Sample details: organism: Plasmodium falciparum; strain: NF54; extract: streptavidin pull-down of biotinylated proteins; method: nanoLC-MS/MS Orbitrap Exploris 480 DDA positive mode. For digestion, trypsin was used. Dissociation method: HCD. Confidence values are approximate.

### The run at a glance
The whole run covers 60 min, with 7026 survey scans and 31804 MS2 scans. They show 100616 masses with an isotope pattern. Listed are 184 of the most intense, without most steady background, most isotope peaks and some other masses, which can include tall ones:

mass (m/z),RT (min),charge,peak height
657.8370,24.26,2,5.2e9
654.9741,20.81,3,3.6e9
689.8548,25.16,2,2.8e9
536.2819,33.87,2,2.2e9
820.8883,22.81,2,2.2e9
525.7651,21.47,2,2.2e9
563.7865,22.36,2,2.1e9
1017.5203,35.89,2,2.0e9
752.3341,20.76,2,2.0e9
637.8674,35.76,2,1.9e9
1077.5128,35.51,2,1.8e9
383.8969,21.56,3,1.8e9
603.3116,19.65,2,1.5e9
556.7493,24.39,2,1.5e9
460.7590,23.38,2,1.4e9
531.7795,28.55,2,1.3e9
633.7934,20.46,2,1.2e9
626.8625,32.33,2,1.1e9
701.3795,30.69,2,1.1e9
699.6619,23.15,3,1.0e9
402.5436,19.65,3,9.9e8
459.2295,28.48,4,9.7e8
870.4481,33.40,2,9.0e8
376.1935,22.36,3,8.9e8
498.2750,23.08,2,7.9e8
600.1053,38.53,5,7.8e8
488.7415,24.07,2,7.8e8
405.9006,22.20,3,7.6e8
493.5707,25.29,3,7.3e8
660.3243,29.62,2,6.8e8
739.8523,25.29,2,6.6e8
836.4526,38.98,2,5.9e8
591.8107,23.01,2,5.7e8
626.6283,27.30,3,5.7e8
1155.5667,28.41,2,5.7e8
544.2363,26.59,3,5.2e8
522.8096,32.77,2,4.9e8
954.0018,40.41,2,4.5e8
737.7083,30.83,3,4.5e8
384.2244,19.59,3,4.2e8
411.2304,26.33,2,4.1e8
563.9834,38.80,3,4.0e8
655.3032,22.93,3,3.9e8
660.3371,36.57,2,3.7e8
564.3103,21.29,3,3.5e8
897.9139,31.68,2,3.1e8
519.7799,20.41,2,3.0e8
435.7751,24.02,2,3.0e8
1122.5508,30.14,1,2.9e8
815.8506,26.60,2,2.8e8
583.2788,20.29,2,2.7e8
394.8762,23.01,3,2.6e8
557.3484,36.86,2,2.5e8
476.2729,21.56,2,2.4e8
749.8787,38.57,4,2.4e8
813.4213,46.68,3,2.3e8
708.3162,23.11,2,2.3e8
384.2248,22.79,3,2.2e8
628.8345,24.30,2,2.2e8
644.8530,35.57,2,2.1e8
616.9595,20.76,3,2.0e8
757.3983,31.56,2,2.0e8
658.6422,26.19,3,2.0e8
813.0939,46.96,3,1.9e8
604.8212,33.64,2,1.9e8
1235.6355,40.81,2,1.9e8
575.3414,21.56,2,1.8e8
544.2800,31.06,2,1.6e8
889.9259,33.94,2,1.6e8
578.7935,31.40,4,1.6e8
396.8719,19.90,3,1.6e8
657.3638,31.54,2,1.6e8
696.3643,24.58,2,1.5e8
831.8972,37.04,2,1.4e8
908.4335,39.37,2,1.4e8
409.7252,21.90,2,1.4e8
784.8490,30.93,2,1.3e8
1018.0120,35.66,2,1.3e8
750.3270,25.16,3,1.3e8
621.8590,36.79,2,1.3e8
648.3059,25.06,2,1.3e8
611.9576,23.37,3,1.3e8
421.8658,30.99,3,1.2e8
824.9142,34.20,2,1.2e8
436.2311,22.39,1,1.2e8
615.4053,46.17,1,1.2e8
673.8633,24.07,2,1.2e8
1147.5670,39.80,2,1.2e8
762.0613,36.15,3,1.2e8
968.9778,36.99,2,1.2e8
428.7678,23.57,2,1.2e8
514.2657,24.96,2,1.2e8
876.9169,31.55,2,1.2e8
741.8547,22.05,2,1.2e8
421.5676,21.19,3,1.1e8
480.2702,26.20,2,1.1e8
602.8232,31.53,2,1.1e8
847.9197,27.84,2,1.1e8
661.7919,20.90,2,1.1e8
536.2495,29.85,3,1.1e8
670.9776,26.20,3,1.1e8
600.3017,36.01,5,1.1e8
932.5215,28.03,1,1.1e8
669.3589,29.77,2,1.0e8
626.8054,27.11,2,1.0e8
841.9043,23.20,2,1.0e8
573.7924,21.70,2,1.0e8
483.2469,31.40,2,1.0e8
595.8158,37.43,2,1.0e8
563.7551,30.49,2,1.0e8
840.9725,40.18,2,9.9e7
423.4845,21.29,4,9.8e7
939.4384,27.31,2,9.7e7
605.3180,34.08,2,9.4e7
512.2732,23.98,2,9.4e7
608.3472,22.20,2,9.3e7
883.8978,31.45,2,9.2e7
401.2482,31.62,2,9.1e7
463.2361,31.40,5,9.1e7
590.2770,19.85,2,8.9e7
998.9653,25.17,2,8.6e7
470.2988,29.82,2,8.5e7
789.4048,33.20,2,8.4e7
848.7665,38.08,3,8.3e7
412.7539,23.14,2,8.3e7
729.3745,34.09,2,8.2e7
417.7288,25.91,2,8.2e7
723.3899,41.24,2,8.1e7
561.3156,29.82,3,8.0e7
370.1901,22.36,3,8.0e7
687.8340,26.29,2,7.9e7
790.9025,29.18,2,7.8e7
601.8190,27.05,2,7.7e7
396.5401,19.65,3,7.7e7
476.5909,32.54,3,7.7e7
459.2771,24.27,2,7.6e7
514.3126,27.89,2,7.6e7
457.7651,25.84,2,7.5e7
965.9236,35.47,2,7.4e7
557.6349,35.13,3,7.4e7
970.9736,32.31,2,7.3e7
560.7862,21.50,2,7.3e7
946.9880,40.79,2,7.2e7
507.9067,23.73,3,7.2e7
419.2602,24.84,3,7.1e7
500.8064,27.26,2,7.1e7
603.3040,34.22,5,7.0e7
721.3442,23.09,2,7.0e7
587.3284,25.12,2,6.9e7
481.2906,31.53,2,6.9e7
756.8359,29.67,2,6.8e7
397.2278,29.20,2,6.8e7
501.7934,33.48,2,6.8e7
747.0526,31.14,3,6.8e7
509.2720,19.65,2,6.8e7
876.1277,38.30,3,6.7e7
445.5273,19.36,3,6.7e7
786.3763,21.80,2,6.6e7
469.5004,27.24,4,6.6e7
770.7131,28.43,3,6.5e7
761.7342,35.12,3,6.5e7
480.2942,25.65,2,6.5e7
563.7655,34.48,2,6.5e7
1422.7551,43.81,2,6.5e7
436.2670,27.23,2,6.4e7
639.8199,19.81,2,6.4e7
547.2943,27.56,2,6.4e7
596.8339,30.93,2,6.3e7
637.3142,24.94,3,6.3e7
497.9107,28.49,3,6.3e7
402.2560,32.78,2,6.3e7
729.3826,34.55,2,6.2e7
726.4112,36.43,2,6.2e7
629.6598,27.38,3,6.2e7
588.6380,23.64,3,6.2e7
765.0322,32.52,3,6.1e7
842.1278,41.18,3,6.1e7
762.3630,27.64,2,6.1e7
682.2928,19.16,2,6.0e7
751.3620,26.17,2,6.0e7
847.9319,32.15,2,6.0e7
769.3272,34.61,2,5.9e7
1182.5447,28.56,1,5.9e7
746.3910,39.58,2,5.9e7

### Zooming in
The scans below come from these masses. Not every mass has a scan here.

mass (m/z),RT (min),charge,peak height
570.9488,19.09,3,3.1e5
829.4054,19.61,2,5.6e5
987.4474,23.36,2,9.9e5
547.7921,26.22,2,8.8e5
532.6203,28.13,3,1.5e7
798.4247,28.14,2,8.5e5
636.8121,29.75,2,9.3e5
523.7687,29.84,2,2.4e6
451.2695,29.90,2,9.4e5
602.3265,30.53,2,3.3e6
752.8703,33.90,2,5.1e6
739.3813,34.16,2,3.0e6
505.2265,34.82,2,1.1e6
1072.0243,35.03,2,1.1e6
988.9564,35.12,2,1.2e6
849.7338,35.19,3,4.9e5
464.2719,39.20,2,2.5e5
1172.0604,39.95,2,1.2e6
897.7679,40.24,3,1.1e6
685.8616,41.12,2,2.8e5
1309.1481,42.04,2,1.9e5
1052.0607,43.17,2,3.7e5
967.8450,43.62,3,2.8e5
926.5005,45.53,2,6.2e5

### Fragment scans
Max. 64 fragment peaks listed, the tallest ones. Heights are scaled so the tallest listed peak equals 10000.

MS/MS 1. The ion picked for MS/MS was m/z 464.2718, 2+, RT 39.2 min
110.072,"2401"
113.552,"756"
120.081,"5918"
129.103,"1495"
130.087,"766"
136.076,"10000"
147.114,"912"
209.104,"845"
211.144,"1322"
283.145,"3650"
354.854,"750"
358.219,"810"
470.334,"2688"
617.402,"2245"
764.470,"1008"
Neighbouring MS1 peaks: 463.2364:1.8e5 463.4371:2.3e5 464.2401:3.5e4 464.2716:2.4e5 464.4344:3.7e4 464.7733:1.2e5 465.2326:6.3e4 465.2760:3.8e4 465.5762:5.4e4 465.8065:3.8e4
Likeliest peptide: YFFPLLK
Confidence: 0.90
Interpreted peaks:
136.076 → immonium Y
120.081 → immonium F
283.145 → a2+
470.334 → y4+
617.402 → y5+
129.103 → y1-H2O+
211.144 → int. PL
764.470 → y6+
147.114 → y1+
130.087 → y1-NH3+

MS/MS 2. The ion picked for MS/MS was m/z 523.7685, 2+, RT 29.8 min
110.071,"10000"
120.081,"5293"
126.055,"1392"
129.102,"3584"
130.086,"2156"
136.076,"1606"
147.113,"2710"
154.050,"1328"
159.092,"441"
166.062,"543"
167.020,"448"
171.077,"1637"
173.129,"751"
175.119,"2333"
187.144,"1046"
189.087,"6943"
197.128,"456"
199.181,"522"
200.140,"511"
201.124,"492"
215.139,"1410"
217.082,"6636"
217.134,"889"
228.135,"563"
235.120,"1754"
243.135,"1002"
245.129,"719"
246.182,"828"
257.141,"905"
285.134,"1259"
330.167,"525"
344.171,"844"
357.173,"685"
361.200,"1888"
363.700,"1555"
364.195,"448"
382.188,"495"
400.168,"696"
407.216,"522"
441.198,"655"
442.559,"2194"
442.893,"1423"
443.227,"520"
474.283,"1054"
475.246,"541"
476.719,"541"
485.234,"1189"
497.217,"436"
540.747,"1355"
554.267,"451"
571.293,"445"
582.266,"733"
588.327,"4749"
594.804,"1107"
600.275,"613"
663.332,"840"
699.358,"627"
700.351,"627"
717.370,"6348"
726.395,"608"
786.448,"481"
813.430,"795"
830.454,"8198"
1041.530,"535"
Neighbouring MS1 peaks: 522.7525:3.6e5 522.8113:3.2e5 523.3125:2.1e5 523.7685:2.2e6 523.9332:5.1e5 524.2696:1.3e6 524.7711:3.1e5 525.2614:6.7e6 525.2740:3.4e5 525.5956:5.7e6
Likeliest peptide: SELENLWR
Confidence: 0.99
Interpreted peaks:
830.454 → y6+
189.087 → a2+
217.082 → b2+
717.370 → y5+
588.327 → y4+
175.119 → y1+
361.200 → y2+
215.139 → int. EL-CO
474.283 → y3+
243.135 → int. EL
344.171 → y2-NH3+
813.430 → y6-NH3+
441.198 → b4-H2O+
699.358 → y5-H2O+
228.135 → int. NL
330.167 → b3+
407.216 → y6-NH3++
200.140 → int. NL-CO
159.092 → immonium W

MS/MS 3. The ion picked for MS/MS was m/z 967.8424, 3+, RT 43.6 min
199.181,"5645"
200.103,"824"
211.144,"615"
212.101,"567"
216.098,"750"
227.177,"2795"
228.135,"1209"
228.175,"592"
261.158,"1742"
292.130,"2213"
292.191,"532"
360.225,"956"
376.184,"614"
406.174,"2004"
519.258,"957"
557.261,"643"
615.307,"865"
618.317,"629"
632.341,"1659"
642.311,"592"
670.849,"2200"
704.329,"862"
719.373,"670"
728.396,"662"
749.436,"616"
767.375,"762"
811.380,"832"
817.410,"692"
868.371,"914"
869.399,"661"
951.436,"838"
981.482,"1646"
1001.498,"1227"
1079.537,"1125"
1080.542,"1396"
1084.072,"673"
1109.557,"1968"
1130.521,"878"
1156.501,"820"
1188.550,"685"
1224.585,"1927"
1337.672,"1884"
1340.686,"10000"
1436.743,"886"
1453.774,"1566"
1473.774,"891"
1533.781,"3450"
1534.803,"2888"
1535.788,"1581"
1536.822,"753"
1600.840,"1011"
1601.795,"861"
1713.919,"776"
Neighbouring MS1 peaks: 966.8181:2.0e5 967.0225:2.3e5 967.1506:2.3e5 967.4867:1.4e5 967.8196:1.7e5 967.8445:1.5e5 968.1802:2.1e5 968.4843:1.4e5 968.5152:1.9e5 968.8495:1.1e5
Likeliest peptide: LIYQNIAQEDLFIPLEHDEFLVNK
Confidence: 0.90
Interpreted peaks:
1340.686 → y11+
199.181 → a2+
227.177 → b2+
292.130 → int. YQ
670.849 → y11++
406.174 → int. YQN
261.158 → y2+
632.341 → b5+
1453.774 → y12+
1001.498 → y8+
228.135 → int. NI
1600.840 → y13+
519.258 → int. IYQN
360.225 → y3+
1436.743 → y12-NH3+
615.307 → b5-NH3+
200.103 → int. AQ
1713.919 → y14+
728.396 → b6-NH3+
557.261 → y9-NH3++
211.144 → int. IP

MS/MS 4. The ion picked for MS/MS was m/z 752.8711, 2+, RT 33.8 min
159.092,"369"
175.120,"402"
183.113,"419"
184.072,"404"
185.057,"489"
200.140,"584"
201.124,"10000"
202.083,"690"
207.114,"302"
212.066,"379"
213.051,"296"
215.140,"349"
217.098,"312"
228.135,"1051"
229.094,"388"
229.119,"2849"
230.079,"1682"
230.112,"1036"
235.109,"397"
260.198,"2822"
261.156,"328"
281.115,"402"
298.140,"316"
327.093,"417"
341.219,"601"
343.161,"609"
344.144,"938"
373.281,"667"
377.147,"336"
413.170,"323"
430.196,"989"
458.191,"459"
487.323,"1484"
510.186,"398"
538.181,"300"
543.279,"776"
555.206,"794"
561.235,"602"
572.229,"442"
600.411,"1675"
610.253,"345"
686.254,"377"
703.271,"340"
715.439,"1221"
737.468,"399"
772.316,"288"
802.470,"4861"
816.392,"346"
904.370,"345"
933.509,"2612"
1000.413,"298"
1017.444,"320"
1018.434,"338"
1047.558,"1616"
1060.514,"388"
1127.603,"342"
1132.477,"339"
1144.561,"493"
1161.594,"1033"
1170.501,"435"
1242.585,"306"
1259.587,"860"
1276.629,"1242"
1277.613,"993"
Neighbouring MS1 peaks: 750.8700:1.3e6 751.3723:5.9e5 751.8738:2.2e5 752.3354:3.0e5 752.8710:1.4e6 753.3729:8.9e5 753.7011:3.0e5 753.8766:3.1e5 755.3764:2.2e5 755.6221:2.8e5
Likeliest peptide: DLDNNMSDLNILK
Confidence: 0.99
Interpreted peaks:
201.124 → a2+
802.470 → y7+
229.119 → b2+
260.198 → y2+
933.509 → y8+
230.079 → int. DN
600.411 → y5+
1047.558 → y9+
487.323 → y4+
1276.629 → y11+
715.439 → y6+
228.135 → int. LN
1161.594 → y10+
430.196 → a4+
344.144 → b3+
1259.587 → y11-NH3+
555.206 → b5-NH3+
202.083 → int. DN-CO
373.281 → y3+
343.161 → int. LDN
341.219 → int. LNI
200.140 → int. LN-CO
1144.561 → y10-NH3+
458.191 → b4+
572.229 → b5+
229.094 → int. NN
686.254 → b6-NH3+
703.271 → b6+
1132.477 → b10+
1018.434 → b9+
1000.413 → b9-H2O+

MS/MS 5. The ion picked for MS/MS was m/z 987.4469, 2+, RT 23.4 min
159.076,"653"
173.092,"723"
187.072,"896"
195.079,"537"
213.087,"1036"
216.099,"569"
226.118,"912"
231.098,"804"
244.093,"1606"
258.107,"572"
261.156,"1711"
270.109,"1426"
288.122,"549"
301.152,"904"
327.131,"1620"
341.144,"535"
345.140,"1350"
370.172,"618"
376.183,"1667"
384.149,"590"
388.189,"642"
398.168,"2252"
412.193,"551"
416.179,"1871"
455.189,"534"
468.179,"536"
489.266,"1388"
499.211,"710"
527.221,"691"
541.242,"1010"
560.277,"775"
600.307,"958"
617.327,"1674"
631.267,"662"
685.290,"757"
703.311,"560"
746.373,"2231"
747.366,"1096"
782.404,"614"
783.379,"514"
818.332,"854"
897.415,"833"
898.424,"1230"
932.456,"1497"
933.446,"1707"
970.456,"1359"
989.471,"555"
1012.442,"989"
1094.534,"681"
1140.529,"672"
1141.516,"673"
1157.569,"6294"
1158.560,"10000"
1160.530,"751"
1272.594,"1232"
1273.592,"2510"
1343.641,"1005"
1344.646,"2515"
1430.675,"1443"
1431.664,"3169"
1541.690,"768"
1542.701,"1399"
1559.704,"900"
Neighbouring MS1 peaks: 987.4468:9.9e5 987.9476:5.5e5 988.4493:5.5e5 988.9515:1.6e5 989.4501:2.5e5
Likeliest peptide: GGETAQSADPQWEQLN(deam)NK
Confidence: 0.95
Interpreted peaks:
1157.569 → y9+
398.168 → b5-H2O+
746.373 → y6+
416.179 → b5+
261.156 → y2+
617.327 → y5+
376.183 → y3+
327.131 → b4-H2O+
244.093 → b3+
932.456 → y7+
1430.675 → y12+
270.109 → int. GET-H2O
1542.701 → y13-NH3+ M+1
489.266 → y4+
345.140 → b4+
1272.594 → y10+
213.087 → int. DP
541.242 → int. PQWE
1343.641 → y11+
600.307 → y5-NH3+
226.118 → int. PQ
301.152 → int. TAQ
187.072 → int. GE
231.098 → int. ET
1541.690 → y13-NH3+
685.290 → b8-NH3+
173.092 → int. TA
1140.529 → y9-NH3+
631.267 → b7+
159.076 → int. SA
258.107 → int. EQ
216.099 → a3+
288.122 → int. GET

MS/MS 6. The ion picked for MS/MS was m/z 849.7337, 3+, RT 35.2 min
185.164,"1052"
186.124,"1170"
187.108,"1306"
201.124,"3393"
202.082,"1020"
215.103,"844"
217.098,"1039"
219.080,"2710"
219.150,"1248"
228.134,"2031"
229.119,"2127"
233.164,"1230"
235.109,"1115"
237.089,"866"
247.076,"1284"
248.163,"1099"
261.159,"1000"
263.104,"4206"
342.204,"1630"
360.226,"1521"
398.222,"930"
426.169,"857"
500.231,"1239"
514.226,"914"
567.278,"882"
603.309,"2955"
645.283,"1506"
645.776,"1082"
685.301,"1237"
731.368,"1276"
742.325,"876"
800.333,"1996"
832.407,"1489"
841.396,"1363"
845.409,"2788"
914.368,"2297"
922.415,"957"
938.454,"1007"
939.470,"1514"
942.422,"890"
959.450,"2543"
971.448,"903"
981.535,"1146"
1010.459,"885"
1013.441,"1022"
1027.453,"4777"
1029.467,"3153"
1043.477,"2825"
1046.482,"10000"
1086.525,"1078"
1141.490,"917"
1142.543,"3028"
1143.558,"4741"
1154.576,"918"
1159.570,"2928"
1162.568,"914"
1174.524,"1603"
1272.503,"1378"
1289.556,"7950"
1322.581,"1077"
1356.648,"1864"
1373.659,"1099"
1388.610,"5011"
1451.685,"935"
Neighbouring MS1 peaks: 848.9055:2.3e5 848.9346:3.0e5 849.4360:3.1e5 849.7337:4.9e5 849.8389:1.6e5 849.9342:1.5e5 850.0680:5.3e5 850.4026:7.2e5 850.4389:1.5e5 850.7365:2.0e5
Likeliest peptide: DMSTLHDNLFDVISNNQNENVK
Confidence: 0.99
Interpreted peaks:
1046.482 → y9+
1289.556 → b11+
1388.610 → b12+
1027.453 → b9+
263.104 → int. FD
201.124 → int. IS
1029.467 → y9-NH3+
1142.543 → y10-NH3+
603.309 → y5+
1159.570 → y10+
845.409 → y7+
219.080 → a2+
959.450 → y8+
914.368 → b8+
228.134 → int. NL
800.333 → b7+
1356.648 → y12-NH3+
1174.524 → b10+
360.226 → y3+
645.283 → b11++
1272.503 → b11-NH3+
187.108 → int. DV-CO
247.076 → b2+
731.368 → y6+
685.301 → b6+
233.164 → int. LF-CO
235.109 → int. FD-CO
1373.659 → y12+
202.082 → int. SN
261.159 → int. LF
514.226 → b9++
942.422 → y8-NH3+
215.103 → int. DV

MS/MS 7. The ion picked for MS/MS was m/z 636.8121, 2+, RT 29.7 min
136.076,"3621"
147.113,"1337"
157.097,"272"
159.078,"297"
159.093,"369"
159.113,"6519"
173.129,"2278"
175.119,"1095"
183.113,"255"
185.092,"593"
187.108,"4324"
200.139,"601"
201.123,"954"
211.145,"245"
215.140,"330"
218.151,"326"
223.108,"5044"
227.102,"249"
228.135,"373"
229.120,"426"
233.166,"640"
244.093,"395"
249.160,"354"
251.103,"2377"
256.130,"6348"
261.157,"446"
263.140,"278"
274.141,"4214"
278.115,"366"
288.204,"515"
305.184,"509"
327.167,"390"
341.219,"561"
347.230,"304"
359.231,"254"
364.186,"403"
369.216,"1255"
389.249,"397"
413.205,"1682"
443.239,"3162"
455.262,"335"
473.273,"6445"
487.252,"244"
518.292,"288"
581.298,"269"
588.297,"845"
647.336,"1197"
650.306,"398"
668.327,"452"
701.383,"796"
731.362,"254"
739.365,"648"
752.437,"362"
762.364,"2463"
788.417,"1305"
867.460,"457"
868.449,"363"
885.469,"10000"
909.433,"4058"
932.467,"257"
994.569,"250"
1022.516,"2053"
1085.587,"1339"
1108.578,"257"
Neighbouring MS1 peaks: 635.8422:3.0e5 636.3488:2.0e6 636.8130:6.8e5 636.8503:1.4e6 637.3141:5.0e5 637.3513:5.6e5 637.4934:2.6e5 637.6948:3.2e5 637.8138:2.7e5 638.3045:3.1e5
Likeliest peptide: SYLFDEETIR
Confidence: 0.99
Interpreted peaks:
223.108 → a2+
909.433 → y7+
136.076 → immonium Y
762.364 → y6+
251.103 → b2+
1022.516 → y8+
647.336 → y5+
175.119 → y1+
288.204 → y2+
364.186 → b3+
389.249 → y3+
518.292 → y4+

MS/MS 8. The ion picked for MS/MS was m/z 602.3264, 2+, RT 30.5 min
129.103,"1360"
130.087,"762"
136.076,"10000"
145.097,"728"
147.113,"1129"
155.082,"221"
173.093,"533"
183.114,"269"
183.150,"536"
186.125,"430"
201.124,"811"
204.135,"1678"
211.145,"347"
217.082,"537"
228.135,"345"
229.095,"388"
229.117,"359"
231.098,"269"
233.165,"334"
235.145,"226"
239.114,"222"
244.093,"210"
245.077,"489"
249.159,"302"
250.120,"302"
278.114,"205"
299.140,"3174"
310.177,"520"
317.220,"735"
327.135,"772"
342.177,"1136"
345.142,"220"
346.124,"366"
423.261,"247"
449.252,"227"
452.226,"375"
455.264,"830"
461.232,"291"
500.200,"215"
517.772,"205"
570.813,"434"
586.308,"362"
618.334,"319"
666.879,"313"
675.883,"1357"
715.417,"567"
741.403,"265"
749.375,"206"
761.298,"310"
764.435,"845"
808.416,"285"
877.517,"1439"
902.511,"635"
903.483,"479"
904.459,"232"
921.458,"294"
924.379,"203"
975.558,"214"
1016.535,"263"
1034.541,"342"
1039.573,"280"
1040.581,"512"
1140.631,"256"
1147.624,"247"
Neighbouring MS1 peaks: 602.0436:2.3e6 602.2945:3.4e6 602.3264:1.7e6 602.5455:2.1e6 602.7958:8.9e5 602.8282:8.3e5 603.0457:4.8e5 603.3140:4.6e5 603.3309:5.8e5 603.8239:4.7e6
Likeliest peptide: YYINNLIYK
Confidence: 0.99
Interpreted peaks:
136.076 → immonium Y
299.140 → a2+
877.517 → y7+
129.103 → y1-H2O+
342.177 → int. INN
147.113 → y1+
764.435 → y6+
455.264 → int. INNL
327.135 → b2+
130.087 → y1-NH3+
310.177 → y2+
1040.581 → y8+
229.095 → int. NN
228.135 → int. IN
423.261 → y3+

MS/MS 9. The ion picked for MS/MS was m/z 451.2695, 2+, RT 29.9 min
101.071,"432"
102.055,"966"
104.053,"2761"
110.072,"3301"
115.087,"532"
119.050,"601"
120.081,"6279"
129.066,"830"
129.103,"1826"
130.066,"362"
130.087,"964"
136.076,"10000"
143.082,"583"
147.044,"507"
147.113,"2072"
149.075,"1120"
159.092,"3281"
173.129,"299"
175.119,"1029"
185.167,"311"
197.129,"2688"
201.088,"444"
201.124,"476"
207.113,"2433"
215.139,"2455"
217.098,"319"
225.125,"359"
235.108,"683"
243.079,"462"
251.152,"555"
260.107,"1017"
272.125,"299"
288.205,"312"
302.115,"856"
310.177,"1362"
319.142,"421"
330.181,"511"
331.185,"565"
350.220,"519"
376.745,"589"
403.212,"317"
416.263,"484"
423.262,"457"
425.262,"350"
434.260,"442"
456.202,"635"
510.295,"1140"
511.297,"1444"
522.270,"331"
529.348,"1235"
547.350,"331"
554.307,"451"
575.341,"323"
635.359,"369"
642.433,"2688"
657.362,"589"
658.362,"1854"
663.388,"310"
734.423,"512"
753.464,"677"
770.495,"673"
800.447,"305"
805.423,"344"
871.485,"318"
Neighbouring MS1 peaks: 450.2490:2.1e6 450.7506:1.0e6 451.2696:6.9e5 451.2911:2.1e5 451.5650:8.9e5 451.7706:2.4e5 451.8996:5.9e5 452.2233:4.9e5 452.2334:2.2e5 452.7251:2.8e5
Likeliest peptide: MQILQLR
Confidence: 0.99
Interpreted peaks:
104.053 → immonium M
642.433 → y5+
529.348 → y4+
175.119 → y1+
260.107 → b2+
753.464 → y6-NH3+
770.495 → y6+
416.263 → y3+
243.079 → b2-NH3+
101.071 → immonium Q
288.205 → y2+

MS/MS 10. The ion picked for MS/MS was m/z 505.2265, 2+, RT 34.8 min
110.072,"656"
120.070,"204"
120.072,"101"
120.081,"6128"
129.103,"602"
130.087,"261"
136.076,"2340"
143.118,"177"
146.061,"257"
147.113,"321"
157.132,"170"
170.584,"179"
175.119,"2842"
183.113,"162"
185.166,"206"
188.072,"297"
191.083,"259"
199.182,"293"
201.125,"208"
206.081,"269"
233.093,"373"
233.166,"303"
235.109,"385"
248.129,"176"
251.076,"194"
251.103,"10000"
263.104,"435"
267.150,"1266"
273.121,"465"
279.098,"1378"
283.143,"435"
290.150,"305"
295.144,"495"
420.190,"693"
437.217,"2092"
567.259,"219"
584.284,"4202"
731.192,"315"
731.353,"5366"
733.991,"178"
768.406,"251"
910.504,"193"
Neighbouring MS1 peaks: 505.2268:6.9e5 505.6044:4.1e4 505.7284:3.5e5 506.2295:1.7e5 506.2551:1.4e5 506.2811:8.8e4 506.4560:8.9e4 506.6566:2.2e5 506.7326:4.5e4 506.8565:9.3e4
Likeliest peptide: DYFFFDR
Confidence: 0.99
Interpreted peaks:
251.103 → a2+
120.081 → immonium F
731.353 → y5+
584.284 → y4+
175.119 → y1+
136.076 → immonium Y
437.217 → y3+
279.098 → b2+
267.150 → int. FF-CO
420.190 → y3-NH3+
295.144 → int. FF
273.121 → y2-NH3+
263.104 → int. FD
235.109 → int. FD-CO
290.150 → y2+
567.259 → y4-NH3+

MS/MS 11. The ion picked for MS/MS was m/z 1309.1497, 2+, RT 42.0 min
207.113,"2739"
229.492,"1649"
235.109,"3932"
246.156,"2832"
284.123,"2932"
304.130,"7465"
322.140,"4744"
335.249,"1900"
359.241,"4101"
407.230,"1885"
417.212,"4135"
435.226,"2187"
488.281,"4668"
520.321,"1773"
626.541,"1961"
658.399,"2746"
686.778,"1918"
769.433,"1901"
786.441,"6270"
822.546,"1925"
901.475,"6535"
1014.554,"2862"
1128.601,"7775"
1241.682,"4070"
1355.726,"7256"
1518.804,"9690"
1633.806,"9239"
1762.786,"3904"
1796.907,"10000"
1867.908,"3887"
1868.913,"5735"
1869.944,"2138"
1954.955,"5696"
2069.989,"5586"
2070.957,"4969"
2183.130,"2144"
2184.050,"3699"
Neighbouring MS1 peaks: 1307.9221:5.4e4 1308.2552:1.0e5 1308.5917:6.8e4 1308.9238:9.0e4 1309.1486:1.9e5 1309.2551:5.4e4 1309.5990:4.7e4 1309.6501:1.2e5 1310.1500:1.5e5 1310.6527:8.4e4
Likeliest peptide: AYSILDSAYDYNLNLDQAVELAR
Confidence: 0.99
Interpreted peaks:
1796.907 → y15+
1518.804 → y13+
1633.806 → y14+
1128.601 → y10+
304.130 → b3-H2O+
1355.726 → y12+
901.475 → y8+
786.441 → y7+
1868.913 → y16+ M+1
1954.955 → y17+
2069.989 → y18+
322.140 → b3+
488.281 → y4+
417.212 → b4-H2O+
359.241 → y3+
1241.682 → y11+
235.109 → b2+
1867.908 → y16+
1014.554 → y9+
246.156 → y2+
658.399 → y6+
207.113 → a2+
435.226 → b4+
769.433 → y7-NH3+
407.230 → a4+

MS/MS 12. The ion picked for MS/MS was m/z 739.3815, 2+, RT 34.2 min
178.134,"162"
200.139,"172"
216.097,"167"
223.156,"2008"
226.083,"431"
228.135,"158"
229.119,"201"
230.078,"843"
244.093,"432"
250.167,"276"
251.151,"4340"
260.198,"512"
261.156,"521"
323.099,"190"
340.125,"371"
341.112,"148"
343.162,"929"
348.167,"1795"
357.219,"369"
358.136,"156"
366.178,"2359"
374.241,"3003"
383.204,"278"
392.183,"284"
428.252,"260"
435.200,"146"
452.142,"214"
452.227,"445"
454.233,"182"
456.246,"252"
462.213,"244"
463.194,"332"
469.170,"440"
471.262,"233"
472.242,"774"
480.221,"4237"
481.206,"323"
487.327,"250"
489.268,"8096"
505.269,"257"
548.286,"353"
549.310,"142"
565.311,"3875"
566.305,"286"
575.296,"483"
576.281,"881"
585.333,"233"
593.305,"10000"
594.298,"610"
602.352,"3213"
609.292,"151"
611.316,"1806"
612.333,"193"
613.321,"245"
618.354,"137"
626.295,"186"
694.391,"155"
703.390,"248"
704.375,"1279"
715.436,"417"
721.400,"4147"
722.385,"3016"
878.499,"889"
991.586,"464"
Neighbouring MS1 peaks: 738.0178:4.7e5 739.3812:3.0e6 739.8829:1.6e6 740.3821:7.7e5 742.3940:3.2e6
Likeliest peptide: ENNELYIDILNK
Confidence: 0.99
Interpreted peaks:
602.352 → y5+
374.241 → y3+
878.499 → y7+
261.156 → y2+
991.586 → y8+
469.170 → b4-H2O+
244.093 → b2+
226.083 → b2-H2O+
715.436 → y6+
340.125 → b3-H2O+
487.327 → y4+
216.097 → a2+
358.136 → b3+
341.112 → b3-NH3+

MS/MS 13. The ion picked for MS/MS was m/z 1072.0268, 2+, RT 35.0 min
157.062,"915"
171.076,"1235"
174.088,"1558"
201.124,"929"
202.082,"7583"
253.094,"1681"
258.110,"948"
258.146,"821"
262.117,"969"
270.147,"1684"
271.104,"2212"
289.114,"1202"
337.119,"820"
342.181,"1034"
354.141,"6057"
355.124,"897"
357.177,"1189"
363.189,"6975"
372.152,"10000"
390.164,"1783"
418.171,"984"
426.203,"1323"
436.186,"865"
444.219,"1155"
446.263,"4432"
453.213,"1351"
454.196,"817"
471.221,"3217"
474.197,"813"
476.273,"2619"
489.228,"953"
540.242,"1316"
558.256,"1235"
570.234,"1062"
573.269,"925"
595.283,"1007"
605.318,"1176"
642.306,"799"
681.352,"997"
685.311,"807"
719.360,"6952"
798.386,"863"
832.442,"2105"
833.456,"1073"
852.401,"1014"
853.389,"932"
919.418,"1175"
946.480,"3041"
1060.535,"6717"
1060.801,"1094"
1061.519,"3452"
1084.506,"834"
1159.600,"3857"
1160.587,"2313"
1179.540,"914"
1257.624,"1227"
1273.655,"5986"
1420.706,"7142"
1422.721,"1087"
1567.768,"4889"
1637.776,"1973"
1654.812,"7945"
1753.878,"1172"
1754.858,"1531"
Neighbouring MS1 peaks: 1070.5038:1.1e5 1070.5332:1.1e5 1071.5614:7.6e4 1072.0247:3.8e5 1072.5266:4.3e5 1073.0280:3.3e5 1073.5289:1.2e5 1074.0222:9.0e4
Likeliest peptide: NSSTVSFFNVNNINEISEK
Confidence: 0.99
Interpreted peaks:
372.152 → b4-H2O+
1654.812 → y14+
202.082 → b2+
1420.706 → y12+
363.189 → y3+
719.360 → y6+
1060.535 → y9+
1273.655 → y11+
1567.768 → y13+
1159.600 → y10+
471.221 → b5-H2O+
946.480 → y8+
476.273 → y4+
271.104 → b3-H2O+
832.442 → y7+
1637.776 → y14-NH3+
390.164 → b4+
174.088 → a2+
558.256 → b6-H2O+
289.114 → b3+
357.177 → int. INE
605.318 → y5+
1753.878 → y15+
852.401 → b8-H2O+
262.117 → int. FN
489.228 → b5+
853.389 → b8-NH3+
201.124 → int. TV
1179.540 → b11-H2O+
258.146 → y2-H2O+

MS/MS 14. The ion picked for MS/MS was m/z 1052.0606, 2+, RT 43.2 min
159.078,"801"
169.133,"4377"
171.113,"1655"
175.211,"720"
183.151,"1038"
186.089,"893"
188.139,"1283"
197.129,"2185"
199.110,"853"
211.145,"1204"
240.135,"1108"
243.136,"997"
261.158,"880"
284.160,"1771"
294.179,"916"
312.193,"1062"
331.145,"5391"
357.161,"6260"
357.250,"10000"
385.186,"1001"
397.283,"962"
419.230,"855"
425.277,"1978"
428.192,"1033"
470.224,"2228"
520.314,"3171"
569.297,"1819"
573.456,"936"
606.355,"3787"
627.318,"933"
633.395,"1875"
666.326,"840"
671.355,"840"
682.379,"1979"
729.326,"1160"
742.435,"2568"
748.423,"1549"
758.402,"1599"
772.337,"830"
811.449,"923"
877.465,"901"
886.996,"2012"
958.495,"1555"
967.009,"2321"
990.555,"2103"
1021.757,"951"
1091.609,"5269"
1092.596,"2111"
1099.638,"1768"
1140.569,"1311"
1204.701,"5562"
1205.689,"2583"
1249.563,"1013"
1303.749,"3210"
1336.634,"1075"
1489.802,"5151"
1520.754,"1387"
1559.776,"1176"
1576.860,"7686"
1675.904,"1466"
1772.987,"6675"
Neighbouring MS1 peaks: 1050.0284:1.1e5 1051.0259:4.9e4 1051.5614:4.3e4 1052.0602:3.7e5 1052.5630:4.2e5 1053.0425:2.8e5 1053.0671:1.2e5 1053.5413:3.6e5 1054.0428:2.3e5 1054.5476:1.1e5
Likeliest peptide: GIC(cam)PVSGEVLTLEDLYPIK
Confidence: 0.99
Interpreted peaks:
357.250 → y3+
1576.860 → y14+
1772.987 → y16+
357.161 → int. C(cam)PV
1204.701 → y10+
331.145 → b3+
1091.609 → y9+
1489.802 → y13+
169.133 → int. PV-CO
1303.749 → y11+
520.314 → y4+
967.009 → y17++
470.224 → int. PVSGE
197.129 → int. PV
990.555 → y8+
886.996 → y16++
633.395 → y5+
569.297 → int. PVSGEV
284.160 → int. PVS
171.113 → b2+
958.495 → y17-NH3++
748.423 → y6+
1675.904 → y15+
211.145 → int. PI
183.151 → int. PI-CO
428.192 → b4+
243.136 → int. LE
877.465 → y7+

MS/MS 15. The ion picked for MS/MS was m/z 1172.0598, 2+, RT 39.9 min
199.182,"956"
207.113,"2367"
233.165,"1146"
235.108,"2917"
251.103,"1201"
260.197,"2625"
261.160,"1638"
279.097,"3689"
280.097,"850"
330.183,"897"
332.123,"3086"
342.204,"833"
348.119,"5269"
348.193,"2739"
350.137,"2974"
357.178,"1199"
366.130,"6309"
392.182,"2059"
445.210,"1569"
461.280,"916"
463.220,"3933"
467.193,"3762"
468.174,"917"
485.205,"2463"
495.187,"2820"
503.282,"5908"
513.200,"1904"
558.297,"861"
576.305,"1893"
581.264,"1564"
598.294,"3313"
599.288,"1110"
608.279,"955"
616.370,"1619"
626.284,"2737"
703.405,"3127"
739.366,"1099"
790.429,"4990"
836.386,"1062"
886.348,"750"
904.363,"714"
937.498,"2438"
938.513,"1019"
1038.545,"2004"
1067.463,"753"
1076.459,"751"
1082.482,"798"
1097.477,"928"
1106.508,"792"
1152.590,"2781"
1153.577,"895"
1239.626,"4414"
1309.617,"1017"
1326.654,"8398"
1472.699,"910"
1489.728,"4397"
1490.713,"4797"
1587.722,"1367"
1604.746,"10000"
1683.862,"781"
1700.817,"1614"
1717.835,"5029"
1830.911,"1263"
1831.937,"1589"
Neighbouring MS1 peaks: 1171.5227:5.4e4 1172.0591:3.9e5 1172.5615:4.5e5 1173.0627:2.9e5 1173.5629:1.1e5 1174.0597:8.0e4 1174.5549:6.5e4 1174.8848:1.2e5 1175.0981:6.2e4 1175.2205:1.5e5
Likeliest peptide: YDSFLLDYSSNTFSSINEIK
Confidence: 0.99
Interpreted peaks:
1604.746 → y14+
1326.654 → y12+
366.130 → b3+
503.282 → y4+
348.119 → b3-H2O+
1717.835 → y15+
790.429 → y7+
1239.626 → y11+
1489.728 → y13+
463.220 → int. DSFL
279.097 → b2+
703.405 → y6+
332.123 → int. DSF-H2O
350.137 → int. DSF
235.108 → int. SF
495.187 → b4-H2O+
1152.590 → y10+
348.193 → int. SFL
626.284 → b5+
260.197 → y2+
485.205 → a4+
937.498 → y8+
207.113 → int. SF-CO
392.182 → int. LDY
1038.545 → y9+
513.200 → b4+
261.160 → int. FL
616.370 → y5+
1700.817 → y15-NH3+
1587.722 → y14-NH3+
1830.911 → y16+
251.103 → a2+
357.178 → int. INE
233.165 → int. FL-CO
739.366 → b6+
836.386 → b7-H2O+
1309.617 → y12-NH3+
608.279 → b5-H2O+
1472.699 → y13-NH3+
330.183 → int. SFL-H2O
342.204 → int. LLD

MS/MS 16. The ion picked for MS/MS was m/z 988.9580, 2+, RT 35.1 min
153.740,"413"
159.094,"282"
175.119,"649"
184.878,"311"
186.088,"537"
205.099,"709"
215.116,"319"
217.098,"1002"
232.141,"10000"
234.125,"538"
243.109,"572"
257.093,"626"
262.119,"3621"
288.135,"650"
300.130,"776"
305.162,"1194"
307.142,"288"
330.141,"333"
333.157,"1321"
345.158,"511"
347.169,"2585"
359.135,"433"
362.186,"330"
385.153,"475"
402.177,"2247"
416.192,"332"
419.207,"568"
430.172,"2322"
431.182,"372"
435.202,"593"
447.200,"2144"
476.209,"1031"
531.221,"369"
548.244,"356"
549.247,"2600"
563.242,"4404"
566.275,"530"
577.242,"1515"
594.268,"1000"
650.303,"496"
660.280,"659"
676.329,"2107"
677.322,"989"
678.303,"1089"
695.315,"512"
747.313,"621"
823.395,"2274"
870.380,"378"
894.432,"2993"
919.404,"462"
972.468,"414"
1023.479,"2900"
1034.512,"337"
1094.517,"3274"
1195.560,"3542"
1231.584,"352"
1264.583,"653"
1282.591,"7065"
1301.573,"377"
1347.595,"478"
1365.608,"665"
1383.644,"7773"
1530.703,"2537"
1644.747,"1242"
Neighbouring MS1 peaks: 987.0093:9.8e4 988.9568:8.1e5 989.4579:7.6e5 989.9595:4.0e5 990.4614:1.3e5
Likeliest peptide: FGGANFTSTAEAFISEN(deam)GR
Confidence: 0.99
Interpreted peaks:
232.141 → y2+
1383.644 → y13+
1282.591 → y12+
563.242 → y5+
262.119 → b3+
1195.560 → y11+
1094.517 → y10+
894.432 → y8+
1023.479 → y9+
347.169 → y3+
1530.703 → y14+
430.172 → b5-NH3+
823.395 → y7+
447.200 → b5+
676.329 → y6+
577.242 → b6-NH3+
333.157 → b4+
1644.747 → y15+
305.162 → a4+
476.209 → y4+
594.268 → b6+
300.130 → int. GGAN
205.099 → b2+
1264.583 → y12-H2O+
175.119 → y1+
243.109 → int. GAN
419.207 → a5+
234.125 → a3+
186.088 → int. AN
566.275 → a6+
695.315 → b7+
1301.573 → b13+
330.141 → y3-NH3+
215.116 → y2-NH3+

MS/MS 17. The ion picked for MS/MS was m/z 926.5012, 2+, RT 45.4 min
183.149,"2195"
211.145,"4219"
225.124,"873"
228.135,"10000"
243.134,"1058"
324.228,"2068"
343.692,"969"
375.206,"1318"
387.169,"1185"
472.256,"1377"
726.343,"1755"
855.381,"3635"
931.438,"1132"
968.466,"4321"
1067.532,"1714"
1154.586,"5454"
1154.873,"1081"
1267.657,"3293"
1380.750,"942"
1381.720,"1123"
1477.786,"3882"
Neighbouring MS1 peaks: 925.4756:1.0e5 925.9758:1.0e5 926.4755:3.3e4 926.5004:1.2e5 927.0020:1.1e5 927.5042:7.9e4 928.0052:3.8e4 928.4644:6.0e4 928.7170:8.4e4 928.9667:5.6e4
Likeliest peptide: LNFPIISVLEGGYNTSK
Confidence: 0.99
Interpreted peaks:
228.135 → b2+
1154.586 → y11+
968.466 → y9+
211.145 → int. PI
1477.786 → y14+
855.381 → y8+
1267.657 → y12+
183.149 → int. PI-CO
324.228 → int. PII
726.343 → y7+
1067.532 → y10+
472.256 → b4+
375.206 → b3+
243.134 → int. LE
1380.750 → y13+
225.124 → int. LE-H2O

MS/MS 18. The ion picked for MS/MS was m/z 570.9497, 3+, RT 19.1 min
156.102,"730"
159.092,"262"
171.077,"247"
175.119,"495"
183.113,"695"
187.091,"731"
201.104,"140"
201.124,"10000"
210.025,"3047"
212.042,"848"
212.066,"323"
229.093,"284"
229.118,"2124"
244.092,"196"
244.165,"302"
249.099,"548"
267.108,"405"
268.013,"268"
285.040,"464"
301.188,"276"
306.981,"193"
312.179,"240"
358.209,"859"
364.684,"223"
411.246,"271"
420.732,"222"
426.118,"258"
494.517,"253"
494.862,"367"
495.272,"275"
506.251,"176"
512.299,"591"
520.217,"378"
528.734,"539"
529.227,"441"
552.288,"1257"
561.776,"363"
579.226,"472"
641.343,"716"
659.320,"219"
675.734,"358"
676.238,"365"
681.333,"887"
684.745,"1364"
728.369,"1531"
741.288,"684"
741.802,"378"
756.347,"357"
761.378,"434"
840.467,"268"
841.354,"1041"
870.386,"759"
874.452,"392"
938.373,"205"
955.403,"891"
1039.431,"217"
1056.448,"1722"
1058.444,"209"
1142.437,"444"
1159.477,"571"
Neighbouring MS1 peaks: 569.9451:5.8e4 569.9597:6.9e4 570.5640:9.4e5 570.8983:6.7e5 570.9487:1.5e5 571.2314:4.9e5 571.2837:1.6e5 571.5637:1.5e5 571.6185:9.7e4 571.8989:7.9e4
Likeliest peptide: NNLHNYNISETVHR
Confidence: 0.90
Interpreted peaks:
728.369 → y6+
870.386 → b7+
641.343 → y5+
512.299 → y4+
175.119 → y1+
756.347 → b6+
212.066 → b2-NH3+
229.093 → b2+
495.272 → y4-NH3+
411.246 → y3+
312.179 → y2+
364.684 → y6++

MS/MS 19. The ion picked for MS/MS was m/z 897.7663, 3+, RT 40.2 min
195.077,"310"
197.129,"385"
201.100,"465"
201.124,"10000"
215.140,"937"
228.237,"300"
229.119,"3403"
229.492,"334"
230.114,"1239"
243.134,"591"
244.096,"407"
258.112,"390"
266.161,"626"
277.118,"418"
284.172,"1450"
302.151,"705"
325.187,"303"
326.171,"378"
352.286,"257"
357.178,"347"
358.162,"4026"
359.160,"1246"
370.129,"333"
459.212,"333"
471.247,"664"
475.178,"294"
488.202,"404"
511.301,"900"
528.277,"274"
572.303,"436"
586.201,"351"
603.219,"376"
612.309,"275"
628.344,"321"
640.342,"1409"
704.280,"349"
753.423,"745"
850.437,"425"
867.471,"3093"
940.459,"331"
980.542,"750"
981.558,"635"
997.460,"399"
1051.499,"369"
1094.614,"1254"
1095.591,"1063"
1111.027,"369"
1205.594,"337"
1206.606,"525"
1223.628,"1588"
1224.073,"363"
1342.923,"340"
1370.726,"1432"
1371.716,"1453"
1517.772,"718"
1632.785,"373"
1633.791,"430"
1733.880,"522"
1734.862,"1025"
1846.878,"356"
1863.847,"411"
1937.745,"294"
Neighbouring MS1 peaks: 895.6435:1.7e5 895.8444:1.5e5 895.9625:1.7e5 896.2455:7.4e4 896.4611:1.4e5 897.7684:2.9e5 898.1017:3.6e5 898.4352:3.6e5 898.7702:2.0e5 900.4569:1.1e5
Likeliest peptide: DIELTQEETDFFENINIENIHK
Confidence: 0.99
Interpreted peaks:
201.124 → a2+
358.162 → b3+
229.119 → b2+
867.471 → y7+
1223.628 → y10+
284.172 → y2+
1370.726 → y11+
640.342 → y5+
1094.614 → y9+
230.114 → int. TQ
215.140 → int. LT
511.301 → y4+
980.542 → y8+
753.423 → y6+
1517.772 → y12+
471.247 → b4+
266.161 → y2-H2O+
243.134 → int. IE
1206.606 → y10-NH3+
1733.880 → y14+
572.303 → b5+
1633.791 → y13+ M+1
850.437 → y7-NH3+
277.118 → int. FE
488.202 → int. TQEE
258.112 → int. QE
197.129 → int. LT-H2O
1632.785 → y13+
1111.027 → y18++
1051.499 → y17-H2O++
357.178 → int. ENI

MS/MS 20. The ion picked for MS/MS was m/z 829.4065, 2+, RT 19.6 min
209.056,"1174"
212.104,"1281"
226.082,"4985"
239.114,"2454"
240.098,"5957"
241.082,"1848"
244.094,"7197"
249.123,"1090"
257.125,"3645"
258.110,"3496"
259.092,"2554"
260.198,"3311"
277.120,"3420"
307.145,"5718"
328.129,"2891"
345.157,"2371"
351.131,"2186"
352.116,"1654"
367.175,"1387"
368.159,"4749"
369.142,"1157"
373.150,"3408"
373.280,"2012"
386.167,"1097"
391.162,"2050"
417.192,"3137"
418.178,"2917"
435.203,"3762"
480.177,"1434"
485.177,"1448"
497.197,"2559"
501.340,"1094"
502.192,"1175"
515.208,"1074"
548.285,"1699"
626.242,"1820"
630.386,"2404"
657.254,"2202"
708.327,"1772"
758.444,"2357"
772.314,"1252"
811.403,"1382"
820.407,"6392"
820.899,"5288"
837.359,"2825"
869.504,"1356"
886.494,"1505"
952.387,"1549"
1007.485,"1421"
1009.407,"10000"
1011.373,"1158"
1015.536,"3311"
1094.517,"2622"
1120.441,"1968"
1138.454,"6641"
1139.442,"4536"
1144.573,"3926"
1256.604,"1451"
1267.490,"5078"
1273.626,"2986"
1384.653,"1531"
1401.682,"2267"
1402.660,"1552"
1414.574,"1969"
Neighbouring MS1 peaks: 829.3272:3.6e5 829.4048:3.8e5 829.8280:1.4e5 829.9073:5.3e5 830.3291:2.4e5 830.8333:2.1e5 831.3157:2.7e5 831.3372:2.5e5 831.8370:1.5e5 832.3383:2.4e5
Likeliest peptide: QQQEEEQQEQILK
Confidence: 0.99
Interpreted peaks:
820.407 → precursor-H2O++
240.098 → b2-NH3+
820.899 → precursor-NH3++
368.159 → b3-NH3+
1139.442 → b9-H2O+
1144.573 → y9+
257.125 → b2+
260.198 → y2+
1015.536 → y8+
1273.626 → y10+
497.197 → b4-NH3+
239.114 → b2-H2O+
630.386 → y5+
758.444 → y6+
1401.682 → y11+
373.280 → y3+
626.242 → b5-NH3+
1384.653 → y11-NH3+
886.494 → y7+
1256.604 → y10-NH3+
367.175 → b3-H2O+
772.314 → b6+
386.167 → int. QQE
501.340 → y4+
515.208 → int. QQEE

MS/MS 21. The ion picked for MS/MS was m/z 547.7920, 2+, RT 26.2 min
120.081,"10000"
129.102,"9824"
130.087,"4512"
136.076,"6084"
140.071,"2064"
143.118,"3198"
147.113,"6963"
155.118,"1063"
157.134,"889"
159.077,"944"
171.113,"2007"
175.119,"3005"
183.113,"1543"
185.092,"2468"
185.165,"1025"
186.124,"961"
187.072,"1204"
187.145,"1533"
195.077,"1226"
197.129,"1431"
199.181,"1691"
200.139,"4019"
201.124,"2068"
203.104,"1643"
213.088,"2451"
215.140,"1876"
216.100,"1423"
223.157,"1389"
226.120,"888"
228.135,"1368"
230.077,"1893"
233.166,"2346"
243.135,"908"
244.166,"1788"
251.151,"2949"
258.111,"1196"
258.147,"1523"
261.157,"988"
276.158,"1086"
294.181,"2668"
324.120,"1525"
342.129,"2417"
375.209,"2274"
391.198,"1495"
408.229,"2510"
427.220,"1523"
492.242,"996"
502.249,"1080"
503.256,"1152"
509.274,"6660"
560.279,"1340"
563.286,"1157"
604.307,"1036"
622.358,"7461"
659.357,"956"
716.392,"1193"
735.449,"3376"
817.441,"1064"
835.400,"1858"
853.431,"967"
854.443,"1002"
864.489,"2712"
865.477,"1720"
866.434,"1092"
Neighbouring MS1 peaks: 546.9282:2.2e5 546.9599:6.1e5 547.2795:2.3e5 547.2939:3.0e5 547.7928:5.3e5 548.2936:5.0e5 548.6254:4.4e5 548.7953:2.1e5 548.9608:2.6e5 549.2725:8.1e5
Likeliest peptide: ETEIITNFK
Confidence: 0.99
Interpreted peaks:
120.081 → immonium F
129.102 → y1-H2O+
622.358 → y5+
147.113 → y1+
509.274 → y4+
130.087 → y1-NH3+
735.449 → y6+
864.489 → y7+
294.181 → y2+
408.229 → y3+
213.088 → b2-H2O+
342.129 → b3-H2O+
203.104 → a2+
391.198 → y3-NH3+
492.242 → y4-NH3+

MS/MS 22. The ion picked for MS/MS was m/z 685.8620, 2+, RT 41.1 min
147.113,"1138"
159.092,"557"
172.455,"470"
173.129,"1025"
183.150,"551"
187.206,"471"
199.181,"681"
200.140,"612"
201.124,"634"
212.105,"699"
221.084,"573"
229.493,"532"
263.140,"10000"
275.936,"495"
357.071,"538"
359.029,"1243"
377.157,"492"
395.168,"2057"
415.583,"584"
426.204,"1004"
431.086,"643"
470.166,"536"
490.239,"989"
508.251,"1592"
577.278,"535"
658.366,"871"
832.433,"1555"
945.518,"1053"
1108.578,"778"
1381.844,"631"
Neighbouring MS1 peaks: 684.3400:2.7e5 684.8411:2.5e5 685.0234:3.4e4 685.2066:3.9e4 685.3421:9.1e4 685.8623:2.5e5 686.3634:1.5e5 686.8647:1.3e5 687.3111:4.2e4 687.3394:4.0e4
Likeliest peptide: EQHLPNILYPF
Confidence: 0.99
Interpreted peaks:
263.140 → y2+
395.168 → b3+
508.251 → b4+
832.433 → b7+
945.518 → b8+
426.204 → y3+
490.239 → b4-H2O+
1108.578 → b9+
212.105 → int. PN
377.157 → b3-H2O+

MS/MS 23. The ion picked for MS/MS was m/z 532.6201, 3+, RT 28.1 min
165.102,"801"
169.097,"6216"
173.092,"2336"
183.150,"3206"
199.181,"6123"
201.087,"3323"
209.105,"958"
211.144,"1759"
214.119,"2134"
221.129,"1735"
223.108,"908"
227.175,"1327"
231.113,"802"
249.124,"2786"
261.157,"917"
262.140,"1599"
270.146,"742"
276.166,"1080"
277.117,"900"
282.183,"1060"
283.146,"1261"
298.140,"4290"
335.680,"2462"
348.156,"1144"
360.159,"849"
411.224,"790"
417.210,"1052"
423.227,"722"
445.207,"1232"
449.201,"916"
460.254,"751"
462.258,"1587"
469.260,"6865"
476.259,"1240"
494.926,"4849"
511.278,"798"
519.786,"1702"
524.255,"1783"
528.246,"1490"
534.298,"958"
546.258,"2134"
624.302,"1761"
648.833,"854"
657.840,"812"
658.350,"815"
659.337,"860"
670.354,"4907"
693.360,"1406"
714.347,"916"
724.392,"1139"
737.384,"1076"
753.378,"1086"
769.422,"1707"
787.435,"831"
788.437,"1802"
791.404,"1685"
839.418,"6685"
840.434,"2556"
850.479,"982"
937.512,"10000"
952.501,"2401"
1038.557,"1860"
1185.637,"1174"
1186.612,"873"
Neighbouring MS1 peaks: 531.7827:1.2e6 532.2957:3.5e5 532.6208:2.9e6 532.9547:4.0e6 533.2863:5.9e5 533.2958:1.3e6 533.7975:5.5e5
Likeliest peptide: LPAEFTPAVHASLDK
Confidence: 0.99
Interpreted peaks:
937.512 → y9+
469.260 → y9++
670.354 → y6+
494.926 → y14+++
298.140 → int. PAE
183.150 → a2+
335.680 → y6++
546.258 → int. PAEFT
1038.557 → y10+
211.144 → b2+
769.422 → y7+
519.786 → y10++
262.140 → y2+
462.258 → y4+
693.360 → y13++
476.259 → int. PAVHA
445.207 → int. PAEF
1185.637 → y11+
348.156 → int. AEF
282.183 → b3+
449.201 → int. AEFT
659.337 → b6+
648.833 → y12-H2O++
657.840 → y12++
411.224 → b4+
460.254 → y9-H2O++
270.146 → int. TPA

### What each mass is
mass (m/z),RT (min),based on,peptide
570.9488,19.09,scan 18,NNLHNYNISETVHR
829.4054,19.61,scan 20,QQQEEEQQEQILK
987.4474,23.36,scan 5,GGETAQSADPQWEQLN(deam)NK
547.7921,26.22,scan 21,ETEIITNFK
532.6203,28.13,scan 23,LPAEFTPAVHASLDK
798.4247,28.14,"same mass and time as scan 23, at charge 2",LPAEFTPAVHASLDK
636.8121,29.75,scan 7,SYLFDEETIR
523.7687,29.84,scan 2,SELENLWR
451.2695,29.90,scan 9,MQILQLR
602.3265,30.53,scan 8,YYINNLIYK
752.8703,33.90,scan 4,DLDNNMSDLNILK
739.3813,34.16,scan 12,ENNELYIDILNK
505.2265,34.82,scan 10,DYFFFDR
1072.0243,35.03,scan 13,NSSTVSFFNVNNINEISEK
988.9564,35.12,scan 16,FGGANFTSTAEAFISEN(deam)GR
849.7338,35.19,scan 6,DMSTLHDNLFDVISNNQNENVK
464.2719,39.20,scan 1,YFFPLLK
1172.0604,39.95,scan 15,YDSFLLDYSSNTFSSINEIK
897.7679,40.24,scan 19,DIELTQEETDFFENINIENIHK
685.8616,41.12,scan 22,EQHLPNILYPF
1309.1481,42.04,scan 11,AYSILDSAYDYNLNLDQAVELAR
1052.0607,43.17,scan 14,GIC(cam)PVSGEVLTLEDLYPIK
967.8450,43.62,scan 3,LIYQNIAQEDLFIPLEHDEFLVNK
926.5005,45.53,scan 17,LNFPIISVLEGGYNTSK